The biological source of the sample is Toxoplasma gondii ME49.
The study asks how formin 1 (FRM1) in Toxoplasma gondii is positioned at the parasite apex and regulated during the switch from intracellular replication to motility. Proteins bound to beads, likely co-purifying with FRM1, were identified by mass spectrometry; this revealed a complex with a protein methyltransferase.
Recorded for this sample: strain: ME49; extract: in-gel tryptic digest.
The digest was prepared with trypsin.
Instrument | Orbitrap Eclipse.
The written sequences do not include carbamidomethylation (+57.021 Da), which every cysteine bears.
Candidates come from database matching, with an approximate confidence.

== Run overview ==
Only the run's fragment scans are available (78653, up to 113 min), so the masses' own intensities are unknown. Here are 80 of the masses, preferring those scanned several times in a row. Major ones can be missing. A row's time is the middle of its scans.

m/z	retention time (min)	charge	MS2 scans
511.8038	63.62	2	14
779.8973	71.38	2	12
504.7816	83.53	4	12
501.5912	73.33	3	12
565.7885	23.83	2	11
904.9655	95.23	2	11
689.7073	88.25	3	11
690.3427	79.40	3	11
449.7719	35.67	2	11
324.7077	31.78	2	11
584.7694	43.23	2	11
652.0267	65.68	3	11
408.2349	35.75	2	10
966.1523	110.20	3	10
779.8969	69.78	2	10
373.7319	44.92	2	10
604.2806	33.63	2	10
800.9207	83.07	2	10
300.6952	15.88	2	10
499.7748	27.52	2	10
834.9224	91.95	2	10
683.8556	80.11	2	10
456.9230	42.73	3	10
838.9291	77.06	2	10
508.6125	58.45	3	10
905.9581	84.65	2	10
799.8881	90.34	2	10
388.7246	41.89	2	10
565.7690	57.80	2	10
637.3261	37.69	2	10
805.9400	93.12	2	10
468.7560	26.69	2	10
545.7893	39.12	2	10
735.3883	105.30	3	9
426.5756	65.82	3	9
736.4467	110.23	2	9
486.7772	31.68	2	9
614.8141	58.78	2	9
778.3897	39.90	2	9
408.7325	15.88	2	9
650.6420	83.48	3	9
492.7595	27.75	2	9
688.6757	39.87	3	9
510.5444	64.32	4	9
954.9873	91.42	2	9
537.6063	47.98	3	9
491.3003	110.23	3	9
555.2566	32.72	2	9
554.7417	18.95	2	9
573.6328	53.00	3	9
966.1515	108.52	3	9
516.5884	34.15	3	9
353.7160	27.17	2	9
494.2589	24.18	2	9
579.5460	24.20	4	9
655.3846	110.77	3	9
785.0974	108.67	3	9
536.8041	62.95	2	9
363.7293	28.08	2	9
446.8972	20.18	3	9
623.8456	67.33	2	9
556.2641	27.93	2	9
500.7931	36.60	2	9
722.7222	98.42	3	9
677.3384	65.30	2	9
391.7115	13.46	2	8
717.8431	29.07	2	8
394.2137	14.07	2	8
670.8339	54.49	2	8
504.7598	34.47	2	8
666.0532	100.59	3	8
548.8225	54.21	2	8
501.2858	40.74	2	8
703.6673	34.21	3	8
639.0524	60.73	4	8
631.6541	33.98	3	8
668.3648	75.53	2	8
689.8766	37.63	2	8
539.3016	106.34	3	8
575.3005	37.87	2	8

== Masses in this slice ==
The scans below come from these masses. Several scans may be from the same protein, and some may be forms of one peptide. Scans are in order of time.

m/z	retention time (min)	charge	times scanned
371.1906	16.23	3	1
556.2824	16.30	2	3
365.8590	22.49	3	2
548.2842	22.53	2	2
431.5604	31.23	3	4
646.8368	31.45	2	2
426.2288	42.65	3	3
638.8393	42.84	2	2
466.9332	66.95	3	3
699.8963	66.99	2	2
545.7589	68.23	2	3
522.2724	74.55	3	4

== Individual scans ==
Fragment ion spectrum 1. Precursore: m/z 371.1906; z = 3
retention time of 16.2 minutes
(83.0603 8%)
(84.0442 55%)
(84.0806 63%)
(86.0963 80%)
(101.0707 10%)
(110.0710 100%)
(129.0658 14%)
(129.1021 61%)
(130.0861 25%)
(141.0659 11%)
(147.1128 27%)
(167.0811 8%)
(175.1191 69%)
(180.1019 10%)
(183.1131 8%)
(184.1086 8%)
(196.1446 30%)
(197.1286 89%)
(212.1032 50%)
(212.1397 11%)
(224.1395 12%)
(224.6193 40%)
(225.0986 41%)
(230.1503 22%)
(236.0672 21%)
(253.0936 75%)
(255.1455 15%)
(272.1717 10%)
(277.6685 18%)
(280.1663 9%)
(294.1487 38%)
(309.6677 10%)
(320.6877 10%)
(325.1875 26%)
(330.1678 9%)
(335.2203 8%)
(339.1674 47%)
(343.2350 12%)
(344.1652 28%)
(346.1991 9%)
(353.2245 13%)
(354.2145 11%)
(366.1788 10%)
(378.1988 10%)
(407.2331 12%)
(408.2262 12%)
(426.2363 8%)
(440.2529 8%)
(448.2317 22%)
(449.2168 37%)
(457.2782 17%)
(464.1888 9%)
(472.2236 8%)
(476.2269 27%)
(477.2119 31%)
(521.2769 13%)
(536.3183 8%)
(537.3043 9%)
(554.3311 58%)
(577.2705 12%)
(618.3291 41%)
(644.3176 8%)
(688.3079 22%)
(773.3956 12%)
What it could be:
1) QLDHPNIM[Oxidation]K, very strong, 99%
Ions assigned: 84.0442 Imm-Q-NH3; 84.0806 Imm-K-NH3; 86.0963 Imm-L/I; 101.0707 a1; 110.0710 Imm-H; 129.1021 y1-H2O; 130.0861 y1-NH3; 147.1128 y1; 224.1395 b2-H2O; 230.1503 y2-CH4SO; 277.6685 y5-CH4SO++; 294.1487 y2; 309.6677 y5++; 325.1875 internal-PNI; 339.1674 b3-H2O; 343.2350 y3-CH4SO; 344.1652 b6-H2O++; 346.1991 y6-CH4SO++; 366.1788 internal-LDH; 378.1988 y6++; 407.2331 y3; 457.2782 y4-CH4SO; 464.1888 internal-DHPN; 472.2236 internal-PNIM[Oxidation]; 476.2269 b4-H2O; 477.2119 b4-NH3; 521.2769 y4; 554.3311 y5-CH4SO; 618.3291 y5; 688.3079 b6-NH3

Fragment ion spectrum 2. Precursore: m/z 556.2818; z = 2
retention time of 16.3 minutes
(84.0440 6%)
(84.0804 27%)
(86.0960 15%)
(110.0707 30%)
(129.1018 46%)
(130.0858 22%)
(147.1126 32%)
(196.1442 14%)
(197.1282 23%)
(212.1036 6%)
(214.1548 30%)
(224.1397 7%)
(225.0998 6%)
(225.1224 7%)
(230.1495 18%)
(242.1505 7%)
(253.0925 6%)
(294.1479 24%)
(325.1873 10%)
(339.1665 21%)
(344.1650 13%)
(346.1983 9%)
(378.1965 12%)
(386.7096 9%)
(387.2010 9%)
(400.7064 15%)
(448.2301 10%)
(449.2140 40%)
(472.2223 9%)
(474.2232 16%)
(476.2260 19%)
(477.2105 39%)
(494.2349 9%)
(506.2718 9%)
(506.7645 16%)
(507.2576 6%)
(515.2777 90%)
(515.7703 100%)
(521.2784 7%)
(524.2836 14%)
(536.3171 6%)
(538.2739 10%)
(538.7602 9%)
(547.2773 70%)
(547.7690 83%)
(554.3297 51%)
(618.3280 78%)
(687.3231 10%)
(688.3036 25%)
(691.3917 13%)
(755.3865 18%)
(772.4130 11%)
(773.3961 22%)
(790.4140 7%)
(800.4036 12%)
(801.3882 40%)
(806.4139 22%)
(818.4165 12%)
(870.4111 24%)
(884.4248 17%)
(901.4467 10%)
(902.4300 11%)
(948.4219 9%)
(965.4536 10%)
The same neutral mass as scan 1, at another charge and at about the same time. The peaks in common include that scan's y1, y2, y4, y5 and y6++.
What it could be:
1) QLDHPNIM[Oxidation]K, very strong, 99%
Ions assigned: 84.0440 Imm-Q-NH3; 84.0804 Imm-K-NH3; 86.0960 Imm-L/I; 110.0707 Imm-H; 129.1018 y1-H2O; 130.0858 y1-NH3; 147.1126 y1; 212.1036 internal-PN; 214.1548 a2; 224.1397 b2-H2O; 225.0998 internal-DH-CO; 225.1224 b2-NH3; 230.1495 y2-CH4SO; 242.1505 b2; 253.0925 internal-DH; 294.1479 y2; 325.1873 internal-PNI; 339.1665 b3-H2O; 344.1650 b6-H2O++; 346.1983 y6-CH4SO++; 378.1965 y6++; 400.7064 b7-H2O++; 472.2223 internal-PNIM[Oxidation]; 474.2232 b8-H2O++; 476.2260 b4-H2O; 477.2105 b4-NH3; 494.2349 b4; 521.2784 y4; 524.2836 precursor-CH4SO++; 547.2773 precursor-H2O++; 547.7690 precursor-NH3++; 554.3297 y5-CH4SO; 618.3280 y5; 687.3231 b6-H2O; 688.3036 b6-NH3; 691.3917 y6-CH4SO; 755.3865 y6; 800.4036 b7-H2O; 801.3882 b7-NH3; 806.4139 y7-CH4SO; 818.4165 b7; 870.4111 y7; 901.4467 b8-CH4SO; 948.4219 b8-NH3; 965.4536 b8

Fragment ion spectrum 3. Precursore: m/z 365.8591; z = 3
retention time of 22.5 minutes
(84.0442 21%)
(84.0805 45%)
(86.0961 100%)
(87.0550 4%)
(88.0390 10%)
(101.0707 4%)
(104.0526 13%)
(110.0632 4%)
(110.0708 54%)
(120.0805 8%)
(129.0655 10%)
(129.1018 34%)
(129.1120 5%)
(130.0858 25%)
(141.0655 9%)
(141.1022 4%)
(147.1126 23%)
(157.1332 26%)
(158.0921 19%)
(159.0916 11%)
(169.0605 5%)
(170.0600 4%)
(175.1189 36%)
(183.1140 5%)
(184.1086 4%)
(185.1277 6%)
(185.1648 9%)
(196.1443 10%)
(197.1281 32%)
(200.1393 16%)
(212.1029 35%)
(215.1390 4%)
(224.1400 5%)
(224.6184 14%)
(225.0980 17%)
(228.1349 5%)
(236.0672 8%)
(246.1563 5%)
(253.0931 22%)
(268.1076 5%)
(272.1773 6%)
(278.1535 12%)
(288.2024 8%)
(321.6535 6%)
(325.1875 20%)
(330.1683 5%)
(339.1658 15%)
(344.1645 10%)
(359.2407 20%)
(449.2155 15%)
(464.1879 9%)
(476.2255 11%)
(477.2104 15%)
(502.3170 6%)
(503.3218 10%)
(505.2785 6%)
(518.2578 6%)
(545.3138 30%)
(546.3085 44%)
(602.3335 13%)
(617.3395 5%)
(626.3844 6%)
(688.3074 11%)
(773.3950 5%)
Compared with scan 2, this peptide measures about 15.99 Da lighter. Shared peaks include that scan's y1. Shifted by that mass: that scan's y2 to 278.1535, y4 to 505.2785, y5 to 602.3335.
What it could be:
1) QLDHPNIMK, very strong, 99%
Ions assigned: 84.0442 Imm-Q-NH3; 84.0805 Imm-K-NH3; 86.0961 Imm-L/I; 87.0550 Imm-N; 88.0390 Imm-D; 101.0707 a1; 104.0526 Imm-M; 110.0708 Imm-H; 129.1018 y1-H2O; 130.0858 y1-NH3; 147.1126 y1; 224.1400 b2-H2O; 278.1535 y2; 325.1875 internal-PNI; 339.1658 b3-H2O; 344.1645 b6-H2O++; 464.1879 internal-DHPN; 476.2255 b4-H2O; 477.2104 b4-NH3; 505.2785 y4; 602.3335 y5; 688.3074 b6-NH3

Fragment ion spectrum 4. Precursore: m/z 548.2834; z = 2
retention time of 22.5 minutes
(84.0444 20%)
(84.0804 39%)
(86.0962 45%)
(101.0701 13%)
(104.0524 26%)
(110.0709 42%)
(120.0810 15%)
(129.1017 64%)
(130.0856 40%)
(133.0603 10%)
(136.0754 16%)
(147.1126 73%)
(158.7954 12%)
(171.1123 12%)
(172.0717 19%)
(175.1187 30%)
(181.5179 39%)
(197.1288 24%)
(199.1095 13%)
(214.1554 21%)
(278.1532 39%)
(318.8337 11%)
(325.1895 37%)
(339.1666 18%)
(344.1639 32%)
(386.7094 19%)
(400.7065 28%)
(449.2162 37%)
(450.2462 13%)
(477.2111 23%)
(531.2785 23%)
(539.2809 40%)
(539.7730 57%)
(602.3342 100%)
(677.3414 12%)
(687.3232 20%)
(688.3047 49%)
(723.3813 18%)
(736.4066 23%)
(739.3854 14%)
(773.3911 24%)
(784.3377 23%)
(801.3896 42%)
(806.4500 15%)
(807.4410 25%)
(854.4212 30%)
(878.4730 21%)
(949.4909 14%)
The same neutral mass as scan 3, at another charge and at about the same time. Shared peaks include that scan's y1, y2 and y5.
What it could be:
1) QLDHPNIMK, very strong, 99%
Ions assigned: 84.0444 Imm-Q-NH3; 84.0804 Imm-K-NH3; 86.0962 Imm-L/I; 101.0701 a1; 104.0524 Imm-M; 110.0709 Imm-H; 129.1017 y1-H2O; 130.0856 y1-NH3; 147.1126 y1; 214.1554 a2; 278.1532 y2; 325.1895 internal-PNI; 339.1666 b3-H2O; 344.1639 b6-H2O++; 400.7065 b7-H2O++; 477.2111 b4-NH3; 539.2809 precursor-H2O++; 539.7730 precursor-NH3++; 602.3342 y5; 687.3232 b6-H2O; 688.3047 b6-NH3; 739.3854 y6; 801.3896 b7-NH3; 854.4212 y7; 949.4909 y8-H2O

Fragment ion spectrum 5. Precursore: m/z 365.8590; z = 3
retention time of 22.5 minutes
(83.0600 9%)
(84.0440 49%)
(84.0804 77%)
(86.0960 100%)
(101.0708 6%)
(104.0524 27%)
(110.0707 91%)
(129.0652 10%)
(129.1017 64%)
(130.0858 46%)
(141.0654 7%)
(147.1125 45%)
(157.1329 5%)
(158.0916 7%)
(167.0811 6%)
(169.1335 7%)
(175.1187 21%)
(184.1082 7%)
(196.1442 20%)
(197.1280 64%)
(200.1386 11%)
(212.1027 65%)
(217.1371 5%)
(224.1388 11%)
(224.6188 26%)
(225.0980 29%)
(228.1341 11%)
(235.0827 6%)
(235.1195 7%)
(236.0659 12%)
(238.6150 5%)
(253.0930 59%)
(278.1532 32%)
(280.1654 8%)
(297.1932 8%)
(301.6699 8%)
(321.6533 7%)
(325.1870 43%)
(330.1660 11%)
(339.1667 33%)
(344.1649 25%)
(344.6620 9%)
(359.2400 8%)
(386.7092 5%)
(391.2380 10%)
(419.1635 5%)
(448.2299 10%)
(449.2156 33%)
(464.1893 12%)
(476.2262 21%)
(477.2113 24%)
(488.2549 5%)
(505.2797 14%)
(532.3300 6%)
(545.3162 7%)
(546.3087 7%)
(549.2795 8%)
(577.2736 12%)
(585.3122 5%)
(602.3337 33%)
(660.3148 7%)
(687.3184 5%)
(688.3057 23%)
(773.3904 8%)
Same precursor as scan 3 and at about the same time. The peaks in common include scan 3's y1, y2, y4 and y5.
What it could be:
1) QLDHPNIMK, very strong, 99%
Ions assigned: 84.0440 Imm-Q-NH3; 84.0804 Imm-K-NH3; 86.0960 Imm-L/I; 101.0708 a1; 104.0524 Imm-M; 110.0707 Imm-H; 129.1017 y1-H2O; 130.0858 y1-NH3; 147.1125 y1; 184.1082 internal-PN-CO; 200.1386 internal-NI-CO; 212.1027 internal-PN; 224.1388 b2-H2O; 225.0980 internal-DH-CO; 228.1341 internal-NI; 235.1195 internal-HP; 238.6150 b4-H2O++; 253.0930 internal-DH; 278.1532 y2; 301.6699 y5++; 325.1870 internal-PNI; 339.1667 b3-H2O; 344.1649 b6-H2O++; 391.2380 y3; 464.1893 internal-DHPN; 476.2262 b4-H2O; 477.2113 b4-NH3; 488.2549 y4-NH3; 505.2797 y4; 585.3122 y5-NH3; 602.3337 y5; 687.3184 b6-H2O; 688.3057 b6-NH3

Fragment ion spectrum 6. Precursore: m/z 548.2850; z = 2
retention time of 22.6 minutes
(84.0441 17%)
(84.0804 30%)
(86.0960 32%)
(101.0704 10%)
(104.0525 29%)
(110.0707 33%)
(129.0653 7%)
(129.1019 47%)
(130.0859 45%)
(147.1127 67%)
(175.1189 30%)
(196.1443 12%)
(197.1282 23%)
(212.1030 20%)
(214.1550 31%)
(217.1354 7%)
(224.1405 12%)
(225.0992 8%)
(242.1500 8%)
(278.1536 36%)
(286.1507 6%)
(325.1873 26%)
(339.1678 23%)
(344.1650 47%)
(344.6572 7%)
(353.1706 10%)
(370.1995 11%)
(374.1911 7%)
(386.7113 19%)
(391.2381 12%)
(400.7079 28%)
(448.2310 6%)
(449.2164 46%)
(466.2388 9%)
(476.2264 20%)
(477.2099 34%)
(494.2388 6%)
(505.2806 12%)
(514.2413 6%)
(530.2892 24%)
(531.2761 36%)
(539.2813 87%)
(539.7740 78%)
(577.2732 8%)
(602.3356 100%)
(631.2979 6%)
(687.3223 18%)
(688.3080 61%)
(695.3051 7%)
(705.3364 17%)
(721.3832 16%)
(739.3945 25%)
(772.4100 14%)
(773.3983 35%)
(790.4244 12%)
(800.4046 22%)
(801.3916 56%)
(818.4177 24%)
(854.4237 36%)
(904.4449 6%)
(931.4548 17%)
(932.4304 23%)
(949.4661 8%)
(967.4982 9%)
The same neutral mass as scan 3, in a different charge state and at about the same time. Shared peaks include scan 3's y1, y2, y4 and y5.
What it could be:
1) QLDHPNIMK, very strong, 99%
Ions assigned: 84.0441 Imm-Q-NH3; 84.0804 Imm-K-NH3; 86.0960 Imm-L/I; 101.0704 a1; 104.0525 Imm-M; 110.0707 Imm-H; 129.1019 y1-H2O; 130.0859 y1-NH3; 147.1127 y1; 212.1030 internal-PN; 214.1550 a2; 224.1405 b2-H2O; 242.1500 b2; 278.1536 y2; 325.1873 internal-PNI; 339.1678 b3-H2O; 344.1650 b6-H2O++; 344.6572 b6-NH3++; 353.1706 b6++; 370.1995 y6++; 391.2381 y3; 400.7079 b7-H2O++; 466.2388 a4; 476.2264 b4-H2O; 477.2099 b4-NH3; 494.2388 b4; 505.2806 y4; 539.2813 precursor-H2O++; 539.7740 precursor-NH3++; 602.3356 y5; 687.3223 b6-H2O; 688.3080 b6-NH3; 705.3364 b6; 739.3945 y6; 790.4244 a7; 800.4046 b7-H2O; 801.3916 b7-NH3; 818.4177 b7; 854.4237 y7; 931.4548 b8-H2O; 932.4304 b8-NH3; 949.4661 b8; 967.4982 y8

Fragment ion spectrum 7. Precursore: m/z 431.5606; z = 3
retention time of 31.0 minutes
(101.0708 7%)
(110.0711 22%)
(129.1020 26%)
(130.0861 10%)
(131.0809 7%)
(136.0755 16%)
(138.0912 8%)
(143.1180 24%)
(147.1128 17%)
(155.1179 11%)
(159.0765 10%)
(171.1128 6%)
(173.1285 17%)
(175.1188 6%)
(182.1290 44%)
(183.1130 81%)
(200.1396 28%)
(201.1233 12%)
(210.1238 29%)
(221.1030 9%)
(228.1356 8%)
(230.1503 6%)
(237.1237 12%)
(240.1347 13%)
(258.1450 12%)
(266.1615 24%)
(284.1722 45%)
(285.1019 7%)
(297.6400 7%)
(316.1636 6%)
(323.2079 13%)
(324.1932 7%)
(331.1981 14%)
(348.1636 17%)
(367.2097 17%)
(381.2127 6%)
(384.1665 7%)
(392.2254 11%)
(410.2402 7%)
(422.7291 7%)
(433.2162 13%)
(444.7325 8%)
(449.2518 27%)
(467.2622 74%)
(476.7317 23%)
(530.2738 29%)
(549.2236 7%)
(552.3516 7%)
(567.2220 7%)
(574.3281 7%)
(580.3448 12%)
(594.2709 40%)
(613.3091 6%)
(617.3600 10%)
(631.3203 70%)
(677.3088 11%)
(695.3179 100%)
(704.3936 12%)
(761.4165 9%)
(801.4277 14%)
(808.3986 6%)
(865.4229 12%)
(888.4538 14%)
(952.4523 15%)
What it could be:
1) QVLSGITYM[Oxidation]HK, very strong, 99%
Ions assigned: 101.0708 a1; 110.0711 Imm-H; 129.1020 y1-H2O; 130.0861 y1-NH3; 136.0755 Imm-Y; 143.1180 internal-GI-CO; 147.1128 y1; 171.1128 internal-GI; 173.1285 internal-LS-CO; 183.1130 internal-LS-H2O; 200.1396 a2; 201.1233 internal-LS; 210.1238 b2-H2O; 228.1356 b2; 240.1347 internal-LSG-H2O; 258.1450 internal-LSG; 266.1615 y2-H2O; 284.1722 y2; 285.1019 internal-M[Oxidation]H; 297.6400 y4++; 316.1636 y5-CH4SO++; 323.2079 b3-H2O; 324.1932 b3-NH3; 348.1636 y5++; 367.2097 y3-CH4SO; 410.2402 b4-H2O; 433.2162 y7++; 444.7325 y8-CH4SO++; 467.2622 b5-H2O; 476.7317 y8++; 530.2738 y4-CH4SO; 580.3448 b6-H2O; 594.2709 y4; 631.3203 y5-CH4SO; 677.3088 y5-H2O; 695.3179 y5; 801.4277 y7-CH4SO; 808.3986 y6; 865.4229 y7; 888.4538 y8-CH4SO; 952.4523 y8

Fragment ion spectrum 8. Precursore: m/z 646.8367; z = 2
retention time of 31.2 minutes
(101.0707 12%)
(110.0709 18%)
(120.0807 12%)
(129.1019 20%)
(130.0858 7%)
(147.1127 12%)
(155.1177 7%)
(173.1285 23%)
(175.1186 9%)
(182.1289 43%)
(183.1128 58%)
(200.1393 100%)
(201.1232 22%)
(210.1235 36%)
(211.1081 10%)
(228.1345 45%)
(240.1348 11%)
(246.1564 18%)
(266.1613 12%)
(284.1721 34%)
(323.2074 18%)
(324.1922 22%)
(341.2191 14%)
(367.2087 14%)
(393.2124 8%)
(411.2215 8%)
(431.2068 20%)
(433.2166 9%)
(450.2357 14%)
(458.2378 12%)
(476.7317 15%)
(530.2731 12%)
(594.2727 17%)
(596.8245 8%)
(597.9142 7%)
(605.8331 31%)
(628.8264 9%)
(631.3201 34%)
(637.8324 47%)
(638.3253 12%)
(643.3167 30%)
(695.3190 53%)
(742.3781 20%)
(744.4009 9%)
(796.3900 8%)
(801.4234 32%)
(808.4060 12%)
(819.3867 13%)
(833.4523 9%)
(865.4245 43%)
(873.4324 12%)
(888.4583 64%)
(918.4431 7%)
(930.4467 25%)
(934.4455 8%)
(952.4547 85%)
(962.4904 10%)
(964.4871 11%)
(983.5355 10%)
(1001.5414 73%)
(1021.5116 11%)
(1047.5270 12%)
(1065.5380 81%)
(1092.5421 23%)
Same neutral mass as scan 7, at another charge and at about the same time. Shared peaks include that scan's y2, y4, y5, y6, y7, y7++, y8 and y8++.
What it could be:
1) QVLSGITYM[Oxidation]HK, very strong, 99%
Ions assigned: 101.0707 a1; 110.0709 Imm-H; 129.1019 y1-H2O; 130.0858 y1-NH3; 147.1127 y1; 173.1285 internal-LS-CO; 183.1128 internal-LS-H2O; 200.1393 a2; 201.1232 internal-LS; 210.1235 b2-H2O; 211.1081 b2-NH3; 228.1345 b2; 266.1613 y2-H2O; 284.1721 y2; 323.2074 b3-H2O; 324.1922 b3-NH3; 341.2191 b3; 367.2087 y3-CH4SO; 411.2215 b4-NH3; 431.2068 y3; 433.2166 y7++; 476.7317 y8++; 530.2731 y4-CH4SO; 594.2727 y4; 631.3201 y5-CH4SO; 637.8324 precursor-H2O++; 638.3253 precursor-NH3++; 695.3190 y5; 744.4009 y6-CH4SO; 801.4234 y7-CH4SO; 808.4060 y6; 865.4245 y7; 888.4583 y8-CH4SO; 934.4455 y8-H2O; 952.4547 y8; 1001.5414 y9-CH4SO; 1047.5270 y9-H2O; 1065.5380 y9

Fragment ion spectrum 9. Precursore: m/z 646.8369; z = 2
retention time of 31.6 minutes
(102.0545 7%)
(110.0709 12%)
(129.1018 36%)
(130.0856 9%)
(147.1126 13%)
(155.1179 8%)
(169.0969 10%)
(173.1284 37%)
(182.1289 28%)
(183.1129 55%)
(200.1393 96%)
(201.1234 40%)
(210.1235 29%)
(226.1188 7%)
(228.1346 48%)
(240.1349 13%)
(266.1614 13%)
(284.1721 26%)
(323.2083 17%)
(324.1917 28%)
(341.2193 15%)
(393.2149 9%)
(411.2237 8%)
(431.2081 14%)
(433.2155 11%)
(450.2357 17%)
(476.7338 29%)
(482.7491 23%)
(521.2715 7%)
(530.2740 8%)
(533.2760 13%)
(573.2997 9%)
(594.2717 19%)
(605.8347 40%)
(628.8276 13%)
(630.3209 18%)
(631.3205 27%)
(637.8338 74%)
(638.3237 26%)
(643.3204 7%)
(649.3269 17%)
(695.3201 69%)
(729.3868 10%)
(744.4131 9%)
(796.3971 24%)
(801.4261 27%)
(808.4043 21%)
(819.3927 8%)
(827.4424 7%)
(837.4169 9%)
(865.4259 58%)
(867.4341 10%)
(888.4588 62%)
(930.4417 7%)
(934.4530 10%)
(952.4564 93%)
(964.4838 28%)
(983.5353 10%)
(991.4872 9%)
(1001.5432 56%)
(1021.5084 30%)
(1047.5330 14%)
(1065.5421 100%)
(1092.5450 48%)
Same precursor as scan 8 and at about the same time. Recurring here: that scan's y4, y5, y6, y7, y7++, y8, y8++ and y9.
What it could be:
1) QVLSGITYM[Oxidation]HK, very strong, 99%
Ions assigned: 110.0709 Imm-H; 129.1018 y1-H2O; 130.0856 y1-NH3; 147.1126 y1; 173.1284 internal-LS-CO; 183.1129 internal-LS-H2O; 200.1393 a2; 201.1234 internal-LS; 210.1235 b2-H2O; 228.1346 b2; 266.1614 y2-H2O; 284.1721 y2; 323.2083 b3-H2O; 324.1917 b3-NH3; 341.2193 b3; 411.2237 b4-NH3; 431.2081 y3; 433.2155 y7++; 476.7338 y8++; 530.2740 y4-CH4SO; 533.2760 y9++; 594.2717 y4; 631.3205 y5-CH4SO; 637.8338 precursor-H2O++; 638.3237 precursor-NH3++; 695.3201 y5; 801.4261 y7-CH4SO; 808.4043 y6; 865.4259 y7; 888.4588 y8-CH4SO; 934.4530 y8-H2O; 952.4564 y8; 991.4872 b9-H2O; 1001.5432 y9-CH4SO; 1047.5330 y9-H2O; 1065.5421 y9

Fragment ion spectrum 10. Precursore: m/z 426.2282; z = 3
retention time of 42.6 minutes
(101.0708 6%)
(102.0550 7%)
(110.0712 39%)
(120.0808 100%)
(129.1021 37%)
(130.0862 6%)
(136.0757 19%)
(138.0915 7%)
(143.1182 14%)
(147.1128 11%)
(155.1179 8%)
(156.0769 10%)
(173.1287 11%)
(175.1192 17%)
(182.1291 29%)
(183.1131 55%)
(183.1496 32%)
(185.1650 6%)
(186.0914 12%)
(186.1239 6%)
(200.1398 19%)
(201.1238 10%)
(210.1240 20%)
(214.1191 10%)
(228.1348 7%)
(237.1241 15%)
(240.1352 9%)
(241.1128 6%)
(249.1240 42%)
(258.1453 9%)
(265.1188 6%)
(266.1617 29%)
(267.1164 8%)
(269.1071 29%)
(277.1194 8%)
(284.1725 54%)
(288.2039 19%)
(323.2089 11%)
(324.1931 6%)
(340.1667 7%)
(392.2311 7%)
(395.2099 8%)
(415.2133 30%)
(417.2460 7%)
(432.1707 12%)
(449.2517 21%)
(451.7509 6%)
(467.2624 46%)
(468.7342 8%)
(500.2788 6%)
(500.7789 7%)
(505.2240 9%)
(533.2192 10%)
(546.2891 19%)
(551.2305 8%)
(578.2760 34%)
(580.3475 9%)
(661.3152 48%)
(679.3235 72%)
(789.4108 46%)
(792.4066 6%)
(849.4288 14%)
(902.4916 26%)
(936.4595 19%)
Relative to scan 8, this peptide measures about 16.00 Da lighter. Shared peaks include scan 8's b2, y1 and y2. Shifted by that mass: scan 8's y3 to 415.2133, y4 to 578.2760, y5 to 679.3235, y6 to 792.4066, y7 to 849.4288.
What it could be:
1) QVLSGITYMHK, very strong, 99%
Ions assigned: 101.0708 a1; 110.0712 Imm-H; 129.1021 y1-H2O; 130.0862 y1-NH3; 136.0757 Imm-Y; 147.1128 y1; 200.1398 a2; 210.1240 b2-H2O; 228.1348 b2; 240.1352 internal-LSG-H2O; 258.1453 internal-LSG; 266.1617 y2-H2O; 284.1725 y2; 323.2089 b3-H2O; 324.1931 b3-NH3; 340.1667 y5++; 415.2133 y3; 432.1707 internal-YMH; 467.2624 b5-H2O; 468.7342 y8++; 533.2192 internal-TYMH; 578.2760 y4; 580.3475 b6-H2O; 661.3152 y5-H2O; 679.3235 y5; 792.4066 y6; 849.4288 y7; 936.4595 y8
Probably mixed in: FEPLKDEELR [z=3] - 175.1192 y1; 277.1194 b2; 288.2039 y2; 417.2460 y3; 546.2891 y4; 789.4108 y6; 902.4916 y7

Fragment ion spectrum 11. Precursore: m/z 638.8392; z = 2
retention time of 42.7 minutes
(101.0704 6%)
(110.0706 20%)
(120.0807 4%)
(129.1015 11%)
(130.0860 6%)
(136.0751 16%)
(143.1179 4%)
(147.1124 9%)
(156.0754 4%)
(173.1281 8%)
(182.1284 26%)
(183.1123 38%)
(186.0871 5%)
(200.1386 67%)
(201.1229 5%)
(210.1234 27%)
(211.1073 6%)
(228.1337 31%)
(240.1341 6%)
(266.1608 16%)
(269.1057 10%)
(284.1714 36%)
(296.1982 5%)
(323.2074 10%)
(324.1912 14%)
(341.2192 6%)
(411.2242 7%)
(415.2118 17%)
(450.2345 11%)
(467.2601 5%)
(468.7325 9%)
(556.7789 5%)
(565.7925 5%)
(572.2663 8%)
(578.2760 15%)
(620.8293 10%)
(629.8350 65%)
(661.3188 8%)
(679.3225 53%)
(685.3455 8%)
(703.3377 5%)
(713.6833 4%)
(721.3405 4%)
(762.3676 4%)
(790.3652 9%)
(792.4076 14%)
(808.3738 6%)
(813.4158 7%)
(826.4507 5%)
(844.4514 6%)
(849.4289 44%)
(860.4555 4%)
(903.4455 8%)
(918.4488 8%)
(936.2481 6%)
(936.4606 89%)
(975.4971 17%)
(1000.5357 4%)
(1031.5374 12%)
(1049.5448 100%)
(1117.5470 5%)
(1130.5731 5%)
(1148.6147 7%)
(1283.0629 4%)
The same neutral mass as scan 10, at another charge and at about the same time. Recurring here: that scan's y2, y3, y4, y5, y6, y7, y8 and y8++.
What it could be:
1) QVLSGITYMHK, very strong, 99%
Ions assigned: 101.0704 a1; 110.0706 Imm-H; 129.1015 y1-H2O; 130.0860 y1-NH3; 136.0751 Imm-Y; 147.1124 y1; 173.1281 internal-LS-CO; 183.1123 internal-LS-H2O; 200.1386 a2; 201.1229 internal-LS; 210.1234 b2-H2O; 211.1073 b2-NH3; 228.1337 b2; 266.1608 y2-H2O; 269.1057 internal-MH; 284.1714 y2; 323.2074 b3-H2O; 324.1912 b3-NH3; 341.2192 b3; 411.2242 b4-NH3; 415.2118 y3; 467.2601 b5-H2O; 468.7325 y8++; 556.7789 b10-H2O++; 565.7925 b10++; 578.2760 y4; 629.8350 precursor-H2O++; 661.3188 y5-H2O; 679.3225 y5; 792.4076 y6; 844.4514 b8-H2O; 849.4289 y7; 918.4488 y8-H2O; 936.4606 y8; 975.4971 b9-H2O; 1031.5374 y9-H2O; 1049.5448 y9; 1130.5731 b10; 1148.6147 y10

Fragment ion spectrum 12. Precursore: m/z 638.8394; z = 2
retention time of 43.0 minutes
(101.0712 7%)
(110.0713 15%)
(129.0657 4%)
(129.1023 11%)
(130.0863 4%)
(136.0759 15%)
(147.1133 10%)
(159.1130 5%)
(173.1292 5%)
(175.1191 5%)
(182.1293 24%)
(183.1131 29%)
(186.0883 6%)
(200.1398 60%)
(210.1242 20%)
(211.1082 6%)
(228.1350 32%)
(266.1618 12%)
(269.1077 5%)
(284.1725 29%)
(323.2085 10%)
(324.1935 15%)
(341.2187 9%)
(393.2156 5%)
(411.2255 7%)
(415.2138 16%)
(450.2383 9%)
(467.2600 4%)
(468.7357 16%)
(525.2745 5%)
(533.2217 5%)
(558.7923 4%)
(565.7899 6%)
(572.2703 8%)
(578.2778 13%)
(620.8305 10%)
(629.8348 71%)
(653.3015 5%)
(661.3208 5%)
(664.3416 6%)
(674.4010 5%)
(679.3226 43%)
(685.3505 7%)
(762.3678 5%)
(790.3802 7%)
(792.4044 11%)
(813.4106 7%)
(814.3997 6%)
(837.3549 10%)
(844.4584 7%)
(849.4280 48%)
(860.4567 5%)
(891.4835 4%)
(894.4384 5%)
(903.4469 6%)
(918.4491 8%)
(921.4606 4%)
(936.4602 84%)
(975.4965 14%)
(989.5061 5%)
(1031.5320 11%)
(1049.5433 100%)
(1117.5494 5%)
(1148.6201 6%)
The same precursor as scan 11 and at about the same time. Recurring here: that scan's y4, y5, y6, y7, y8, y8++, y9 and y10.
What it could be:
1) QVLSGITYMHK, very strong, 99%
Ions assigned: 101.0712 a1; 110.0713 Imm-H; 129.1023 y1-H2O; 130.0863 y1-NH3; 136.0759 Imm-Y; 147.1133 y1; 200.1398 a2; 210.1242 b2-H2O; 211.1082 b2-NH3; 228.1350 b2; 266.1618 y2-H2O; 269.1077 internal-MH; 284.1725 y2; 323.2085 b3-H2O; 324.1935 b3-NH3; 341.2187 b3; 411.2255 b4-NH3; 415.2138 y3; 467.2600 b5-H2O; 468.7357 y8++; 525.2745 y9++; 533.2217 internal-TYMH; 565.7899 b10++; 578.2778 y4; 629.8348 precursor-H2O++; 661.3208 y5-H2O; 679.3226 y5; 792.4044 y6; 844.4584 b8-H2O; 849.4280 y7; 918.4491 y8-H2O; 936.4602 y8; 975.4965 b9-H2O; 1031.5320 y9-H2O; 1049.5433 y9; 1148.6201 y10
Probably mixed in: KGEQEIQYTGTADCWK [z=3] - 572.2703 b5; 685.3505 b6; 813.4106 b7; 837.3549 y7

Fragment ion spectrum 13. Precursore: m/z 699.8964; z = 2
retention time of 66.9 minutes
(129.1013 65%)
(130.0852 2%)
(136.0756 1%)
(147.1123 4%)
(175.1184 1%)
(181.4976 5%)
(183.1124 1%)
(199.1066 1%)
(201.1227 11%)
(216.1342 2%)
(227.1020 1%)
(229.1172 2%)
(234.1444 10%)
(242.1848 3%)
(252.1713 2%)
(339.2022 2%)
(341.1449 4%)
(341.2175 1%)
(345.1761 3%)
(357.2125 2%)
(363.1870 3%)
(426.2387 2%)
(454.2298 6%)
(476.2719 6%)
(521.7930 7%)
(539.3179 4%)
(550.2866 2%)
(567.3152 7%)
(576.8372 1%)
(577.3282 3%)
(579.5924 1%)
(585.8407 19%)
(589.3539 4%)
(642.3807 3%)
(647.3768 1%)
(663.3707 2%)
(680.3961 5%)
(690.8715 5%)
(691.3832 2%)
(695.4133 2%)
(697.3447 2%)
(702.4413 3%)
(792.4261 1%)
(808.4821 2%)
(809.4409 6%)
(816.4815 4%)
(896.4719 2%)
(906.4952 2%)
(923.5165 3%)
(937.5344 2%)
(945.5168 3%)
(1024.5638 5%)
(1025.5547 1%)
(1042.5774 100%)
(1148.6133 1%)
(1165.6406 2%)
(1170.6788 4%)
What it could be:
1) DLKPENLLLESK, very strong, 99%
Ions assigned: 129.1013 y1-H2O; 130.0852 y1-NH3; 147.1123 y1; 199.1066 internal-PE-CO; 201.1227 a2; 216.1342 y2-H2O; 227.1020 internal-PE; 229.1172 b2; 234.1444 y2; 242.1848 internal-LK; 339.2022 b3-H2O; 341.1449 internal-PEN; 341.2175 internal-NLL; 345.1761 y3-H2O; 357.2125 b3; 363.1870 y3; 454.2298 internal-PENL; 476.2719 y4; 521.7930 y9++; 567.3152 internal-PENLL; 576.8372 y10-H2O++; 577.3282 y10-NH3++; 585.8407 y10++; 589.3539 y5; 642.3807 y11++; 680.3961 internal-PENLLL; 691.3832 precursor-NH3++; 697.3447 b6; 702.4413 y6; 792.4261 b7-H2O; 816.4815 y7; 906.4952 b8-NH3; 923.5165 b8; 945.5168 y8; 1024.5638 y9-H2O; 1025.5547 y9-NH3; 1042.5774 y9; 1148.6133 b10-NH3; 1165.6406 b10; 1170.6788 y10

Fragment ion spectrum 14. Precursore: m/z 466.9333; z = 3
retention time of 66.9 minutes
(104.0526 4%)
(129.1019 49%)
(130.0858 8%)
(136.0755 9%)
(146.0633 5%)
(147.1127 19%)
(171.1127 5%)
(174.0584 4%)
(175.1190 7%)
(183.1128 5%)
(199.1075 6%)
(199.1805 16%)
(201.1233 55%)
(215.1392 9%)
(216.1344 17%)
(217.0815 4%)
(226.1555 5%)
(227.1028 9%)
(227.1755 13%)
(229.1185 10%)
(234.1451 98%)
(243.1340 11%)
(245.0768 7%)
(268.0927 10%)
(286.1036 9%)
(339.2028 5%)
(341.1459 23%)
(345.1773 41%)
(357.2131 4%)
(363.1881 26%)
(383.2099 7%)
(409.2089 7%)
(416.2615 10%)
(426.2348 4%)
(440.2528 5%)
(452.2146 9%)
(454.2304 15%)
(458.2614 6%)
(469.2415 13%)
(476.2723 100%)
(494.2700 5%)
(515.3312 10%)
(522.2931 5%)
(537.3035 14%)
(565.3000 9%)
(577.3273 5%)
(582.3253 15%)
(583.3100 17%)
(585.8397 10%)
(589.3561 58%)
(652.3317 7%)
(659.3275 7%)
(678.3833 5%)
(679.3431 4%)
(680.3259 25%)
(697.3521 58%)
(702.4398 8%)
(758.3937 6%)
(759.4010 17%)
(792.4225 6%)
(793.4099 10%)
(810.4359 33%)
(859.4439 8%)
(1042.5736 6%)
Same neutral mass as scan 13, in a different charge state and at about the same time. The peaks in common include that scan's y1, y2, y3, y4, y5, y6, y9 and y10++.
What it could be:
1) DLKPENLLLESK, very strong, 99%
Ions assigned: 129.1019 y1-H2O; 130.0858 y1-NH3; 147.1127 y1; 199.1075 internal-PE-CO; 199.1805 internal-LL-CO; 201.1233 a2; 215.1392 internal-LE-CO; 216.1344 y2-H2O; 217.0815 internal-ES; 226.1555 internal-KP; 227.1028 internal-PE; 227.1755 internal-LL; 229.1185 b2; 234.1451 y2; 243.1340 internal-LE; 339.2028 b3-H2O; 341.1459 internal-PEN; 345.1773 y3-H2O; 357.2131 b3; 363.1881 y3; 454.2304 internal-PENL; 458.2614 y4-H2O; 469.2415 internal-KPEN; 476.2723 y4; 565.3000 b5-H2O; 577.3273 y10-NH3++; 583.3100 b5; 585.8397 y10++; 589.3561 y5; 679.3431 b6-H2O; 680.3259 b6-NH3; 697.3521 b6; 702.4398 y6; 792.4225 b7-H2O; 793.4099 b7-NH3; 810.4359 b7; 1042.5736 y9

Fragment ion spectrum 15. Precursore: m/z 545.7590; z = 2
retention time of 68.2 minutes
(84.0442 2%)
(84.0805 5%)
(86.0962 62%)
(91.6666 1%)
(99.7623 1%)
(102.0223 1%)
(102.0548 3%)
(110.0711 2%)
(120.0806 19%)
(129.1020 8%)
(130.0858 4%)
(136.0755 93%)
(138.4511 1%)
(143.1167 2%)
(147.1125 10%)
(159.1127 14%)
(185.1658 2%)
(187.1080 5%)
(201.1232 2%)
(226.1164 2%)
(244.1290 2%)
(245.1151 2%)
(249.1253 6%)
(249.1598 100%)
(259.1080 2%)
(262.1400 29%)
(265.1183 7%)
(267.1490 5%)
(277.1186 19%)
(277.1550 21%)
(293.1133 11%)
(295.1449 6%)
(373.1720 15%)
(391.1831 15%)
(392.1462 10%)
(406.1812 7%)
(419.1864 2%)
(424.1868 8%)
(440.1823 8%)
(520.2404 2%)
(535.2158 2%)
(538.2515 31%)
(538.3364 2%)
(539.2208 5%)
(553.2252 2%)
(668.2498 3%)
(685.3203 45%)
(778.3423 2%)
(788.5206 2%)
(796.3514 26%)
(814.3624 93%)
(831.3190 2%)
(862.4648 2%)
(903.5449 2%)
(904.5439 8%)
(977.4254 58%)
What it could be:
1) LYEFFEDK, very strong, 99%
Ions assigned: 84.0442 Imm-E-H2O; 84.0805 Imm-K-NH3; 86.0962 Imm-L/I; 102.0548 Imm-E; 120.0806 Imm-F; 129.1020 y1-H2O; 130.0858 y1-NH3; 136.0755 Imm-Y; 147.1125 y1; 244.1290 y2-H2O; 245.1151 y2-NH3; 249.1253 internal-EF-CO; 249.1598 a2; 259.1080 internal-EF-H2O; 262.1400 y2; 265.1183 internal-YE-CO; 267.1490 internal-FF-CO; 277.1186 internal-EF; 277.1550 b2; 293.1133 internal-YE; 295.1449 internal-FF; 373.1720 y3-H2O; 391.1831 y3; 392.1462 internal-FED; 424.1868 internal-EFF; 440.1823 internal-YEF; 520.2404 y4-H2O; 538.2515 y4; 685.3203 y5; 796.3514 y6-H2O; 814.3624 y6; 977.4254 y7

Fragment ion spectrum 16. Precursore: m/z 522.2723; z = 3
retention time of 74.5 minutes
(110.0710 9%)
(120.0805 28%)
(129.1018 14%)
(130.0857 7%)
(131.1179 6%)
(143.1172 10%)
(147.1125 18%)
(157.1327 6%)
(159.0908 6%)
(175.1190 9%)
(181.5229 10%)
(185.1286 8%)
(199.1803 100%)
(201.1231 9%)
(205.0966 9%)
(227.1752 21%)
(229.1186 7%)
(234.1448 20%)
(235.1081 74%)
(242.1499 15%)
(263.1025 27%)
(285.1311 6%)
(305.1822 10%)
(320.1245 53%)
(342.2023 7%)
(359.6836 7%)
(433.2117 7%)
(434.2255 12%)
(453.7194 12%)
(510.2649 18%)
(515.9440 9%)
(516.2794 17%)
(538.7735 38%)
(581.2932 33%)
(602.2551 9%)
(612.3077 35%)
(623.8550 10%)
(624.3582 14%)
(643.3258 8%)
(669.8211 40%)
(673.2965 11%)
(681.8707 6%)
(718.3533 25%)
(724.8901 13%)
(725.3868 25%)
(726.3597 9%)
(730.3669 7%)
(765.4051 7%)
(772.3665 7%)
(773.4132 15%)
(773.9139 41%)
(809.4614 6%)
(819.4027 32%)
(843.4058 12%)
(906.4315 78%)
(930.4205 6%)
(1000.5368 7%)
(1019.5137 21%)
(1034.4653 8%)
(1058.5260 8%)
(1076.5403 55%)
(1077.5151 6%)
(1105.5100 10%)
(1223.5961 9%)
What it could be:
1) IIDFGLSTHFEASK, very strong, 99%
Ions assigned: 110.0710 Imm-H; 120.0805 Imm-F; 129.1018 y1-H2O; 130.0857 y1-NH3; 147.1125 y1; 199.1803 a2; 201.1231 internal-LS; 205.0966 internal-FG; 227.1752 b2; 229.1186 internal-ID; 234.1448 y2; 235.1081 internal-DF-CO; 263.1025 internal-DF; 305.1822 y3; 320.1245 internal-DFG; 342.2023 b3; 359.6836 y6++; 433.2117 internal-IDFG; 434.2255 y4; 453.7194 y8++; 510.2649 y9++; 538.7735 y10++; 581.2932 y5; 612.3077 y11++; 669.8211 y12++; 718.3533 y6; 726.3597 y13++; 819.4027 y7; 906.4315 y8; 1019.5137 y9; 1058.5260 y10-H2O; 1076.5403 y10; 1223.5961 y11

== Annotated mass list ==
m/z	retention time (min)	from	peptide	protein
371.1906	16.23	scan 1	QLDHPNIM[Oxidation]K	CDPK1
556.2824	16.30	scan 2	QLDHPNIM[Oxidation]K	CDPK1
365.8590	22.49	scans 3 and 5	QLDHPNIMK	CDPK1
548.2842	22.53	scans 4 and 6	QLDHPNIMK	CDPK1
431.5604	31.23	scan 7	QVLSGITYM[Oxidation]HK	CDPK1
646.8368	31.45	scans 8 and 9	QVLSGITYM[Oxidation]HK	CDPK1
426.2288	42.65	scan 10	QVLSGITYMHK	CDPK1
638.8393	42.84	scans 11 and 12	QVLSGITYMHK	CDPK1
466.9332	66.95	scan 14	DLKPENLLLESK	CDPK1
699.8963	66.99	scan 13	DLKPENLLLESK	CDPK1
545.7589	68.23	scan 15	LYEFFEDK	CDPK1
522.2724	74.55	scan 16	IIDFGLSTHFEASK	CDPK1

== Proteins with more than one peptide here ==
- Scans 1, 2, 3, 4, 5, 6, 7, 8, 9, 10, 11, 12, 13, 14, 15 and 16: 5 peptides of non-specific serine/threonine protein kinase (CDPK1, A0A125YH30). These scans cover residues 105-121, 157-167, 174-185 and 193-206 of its 582 residues.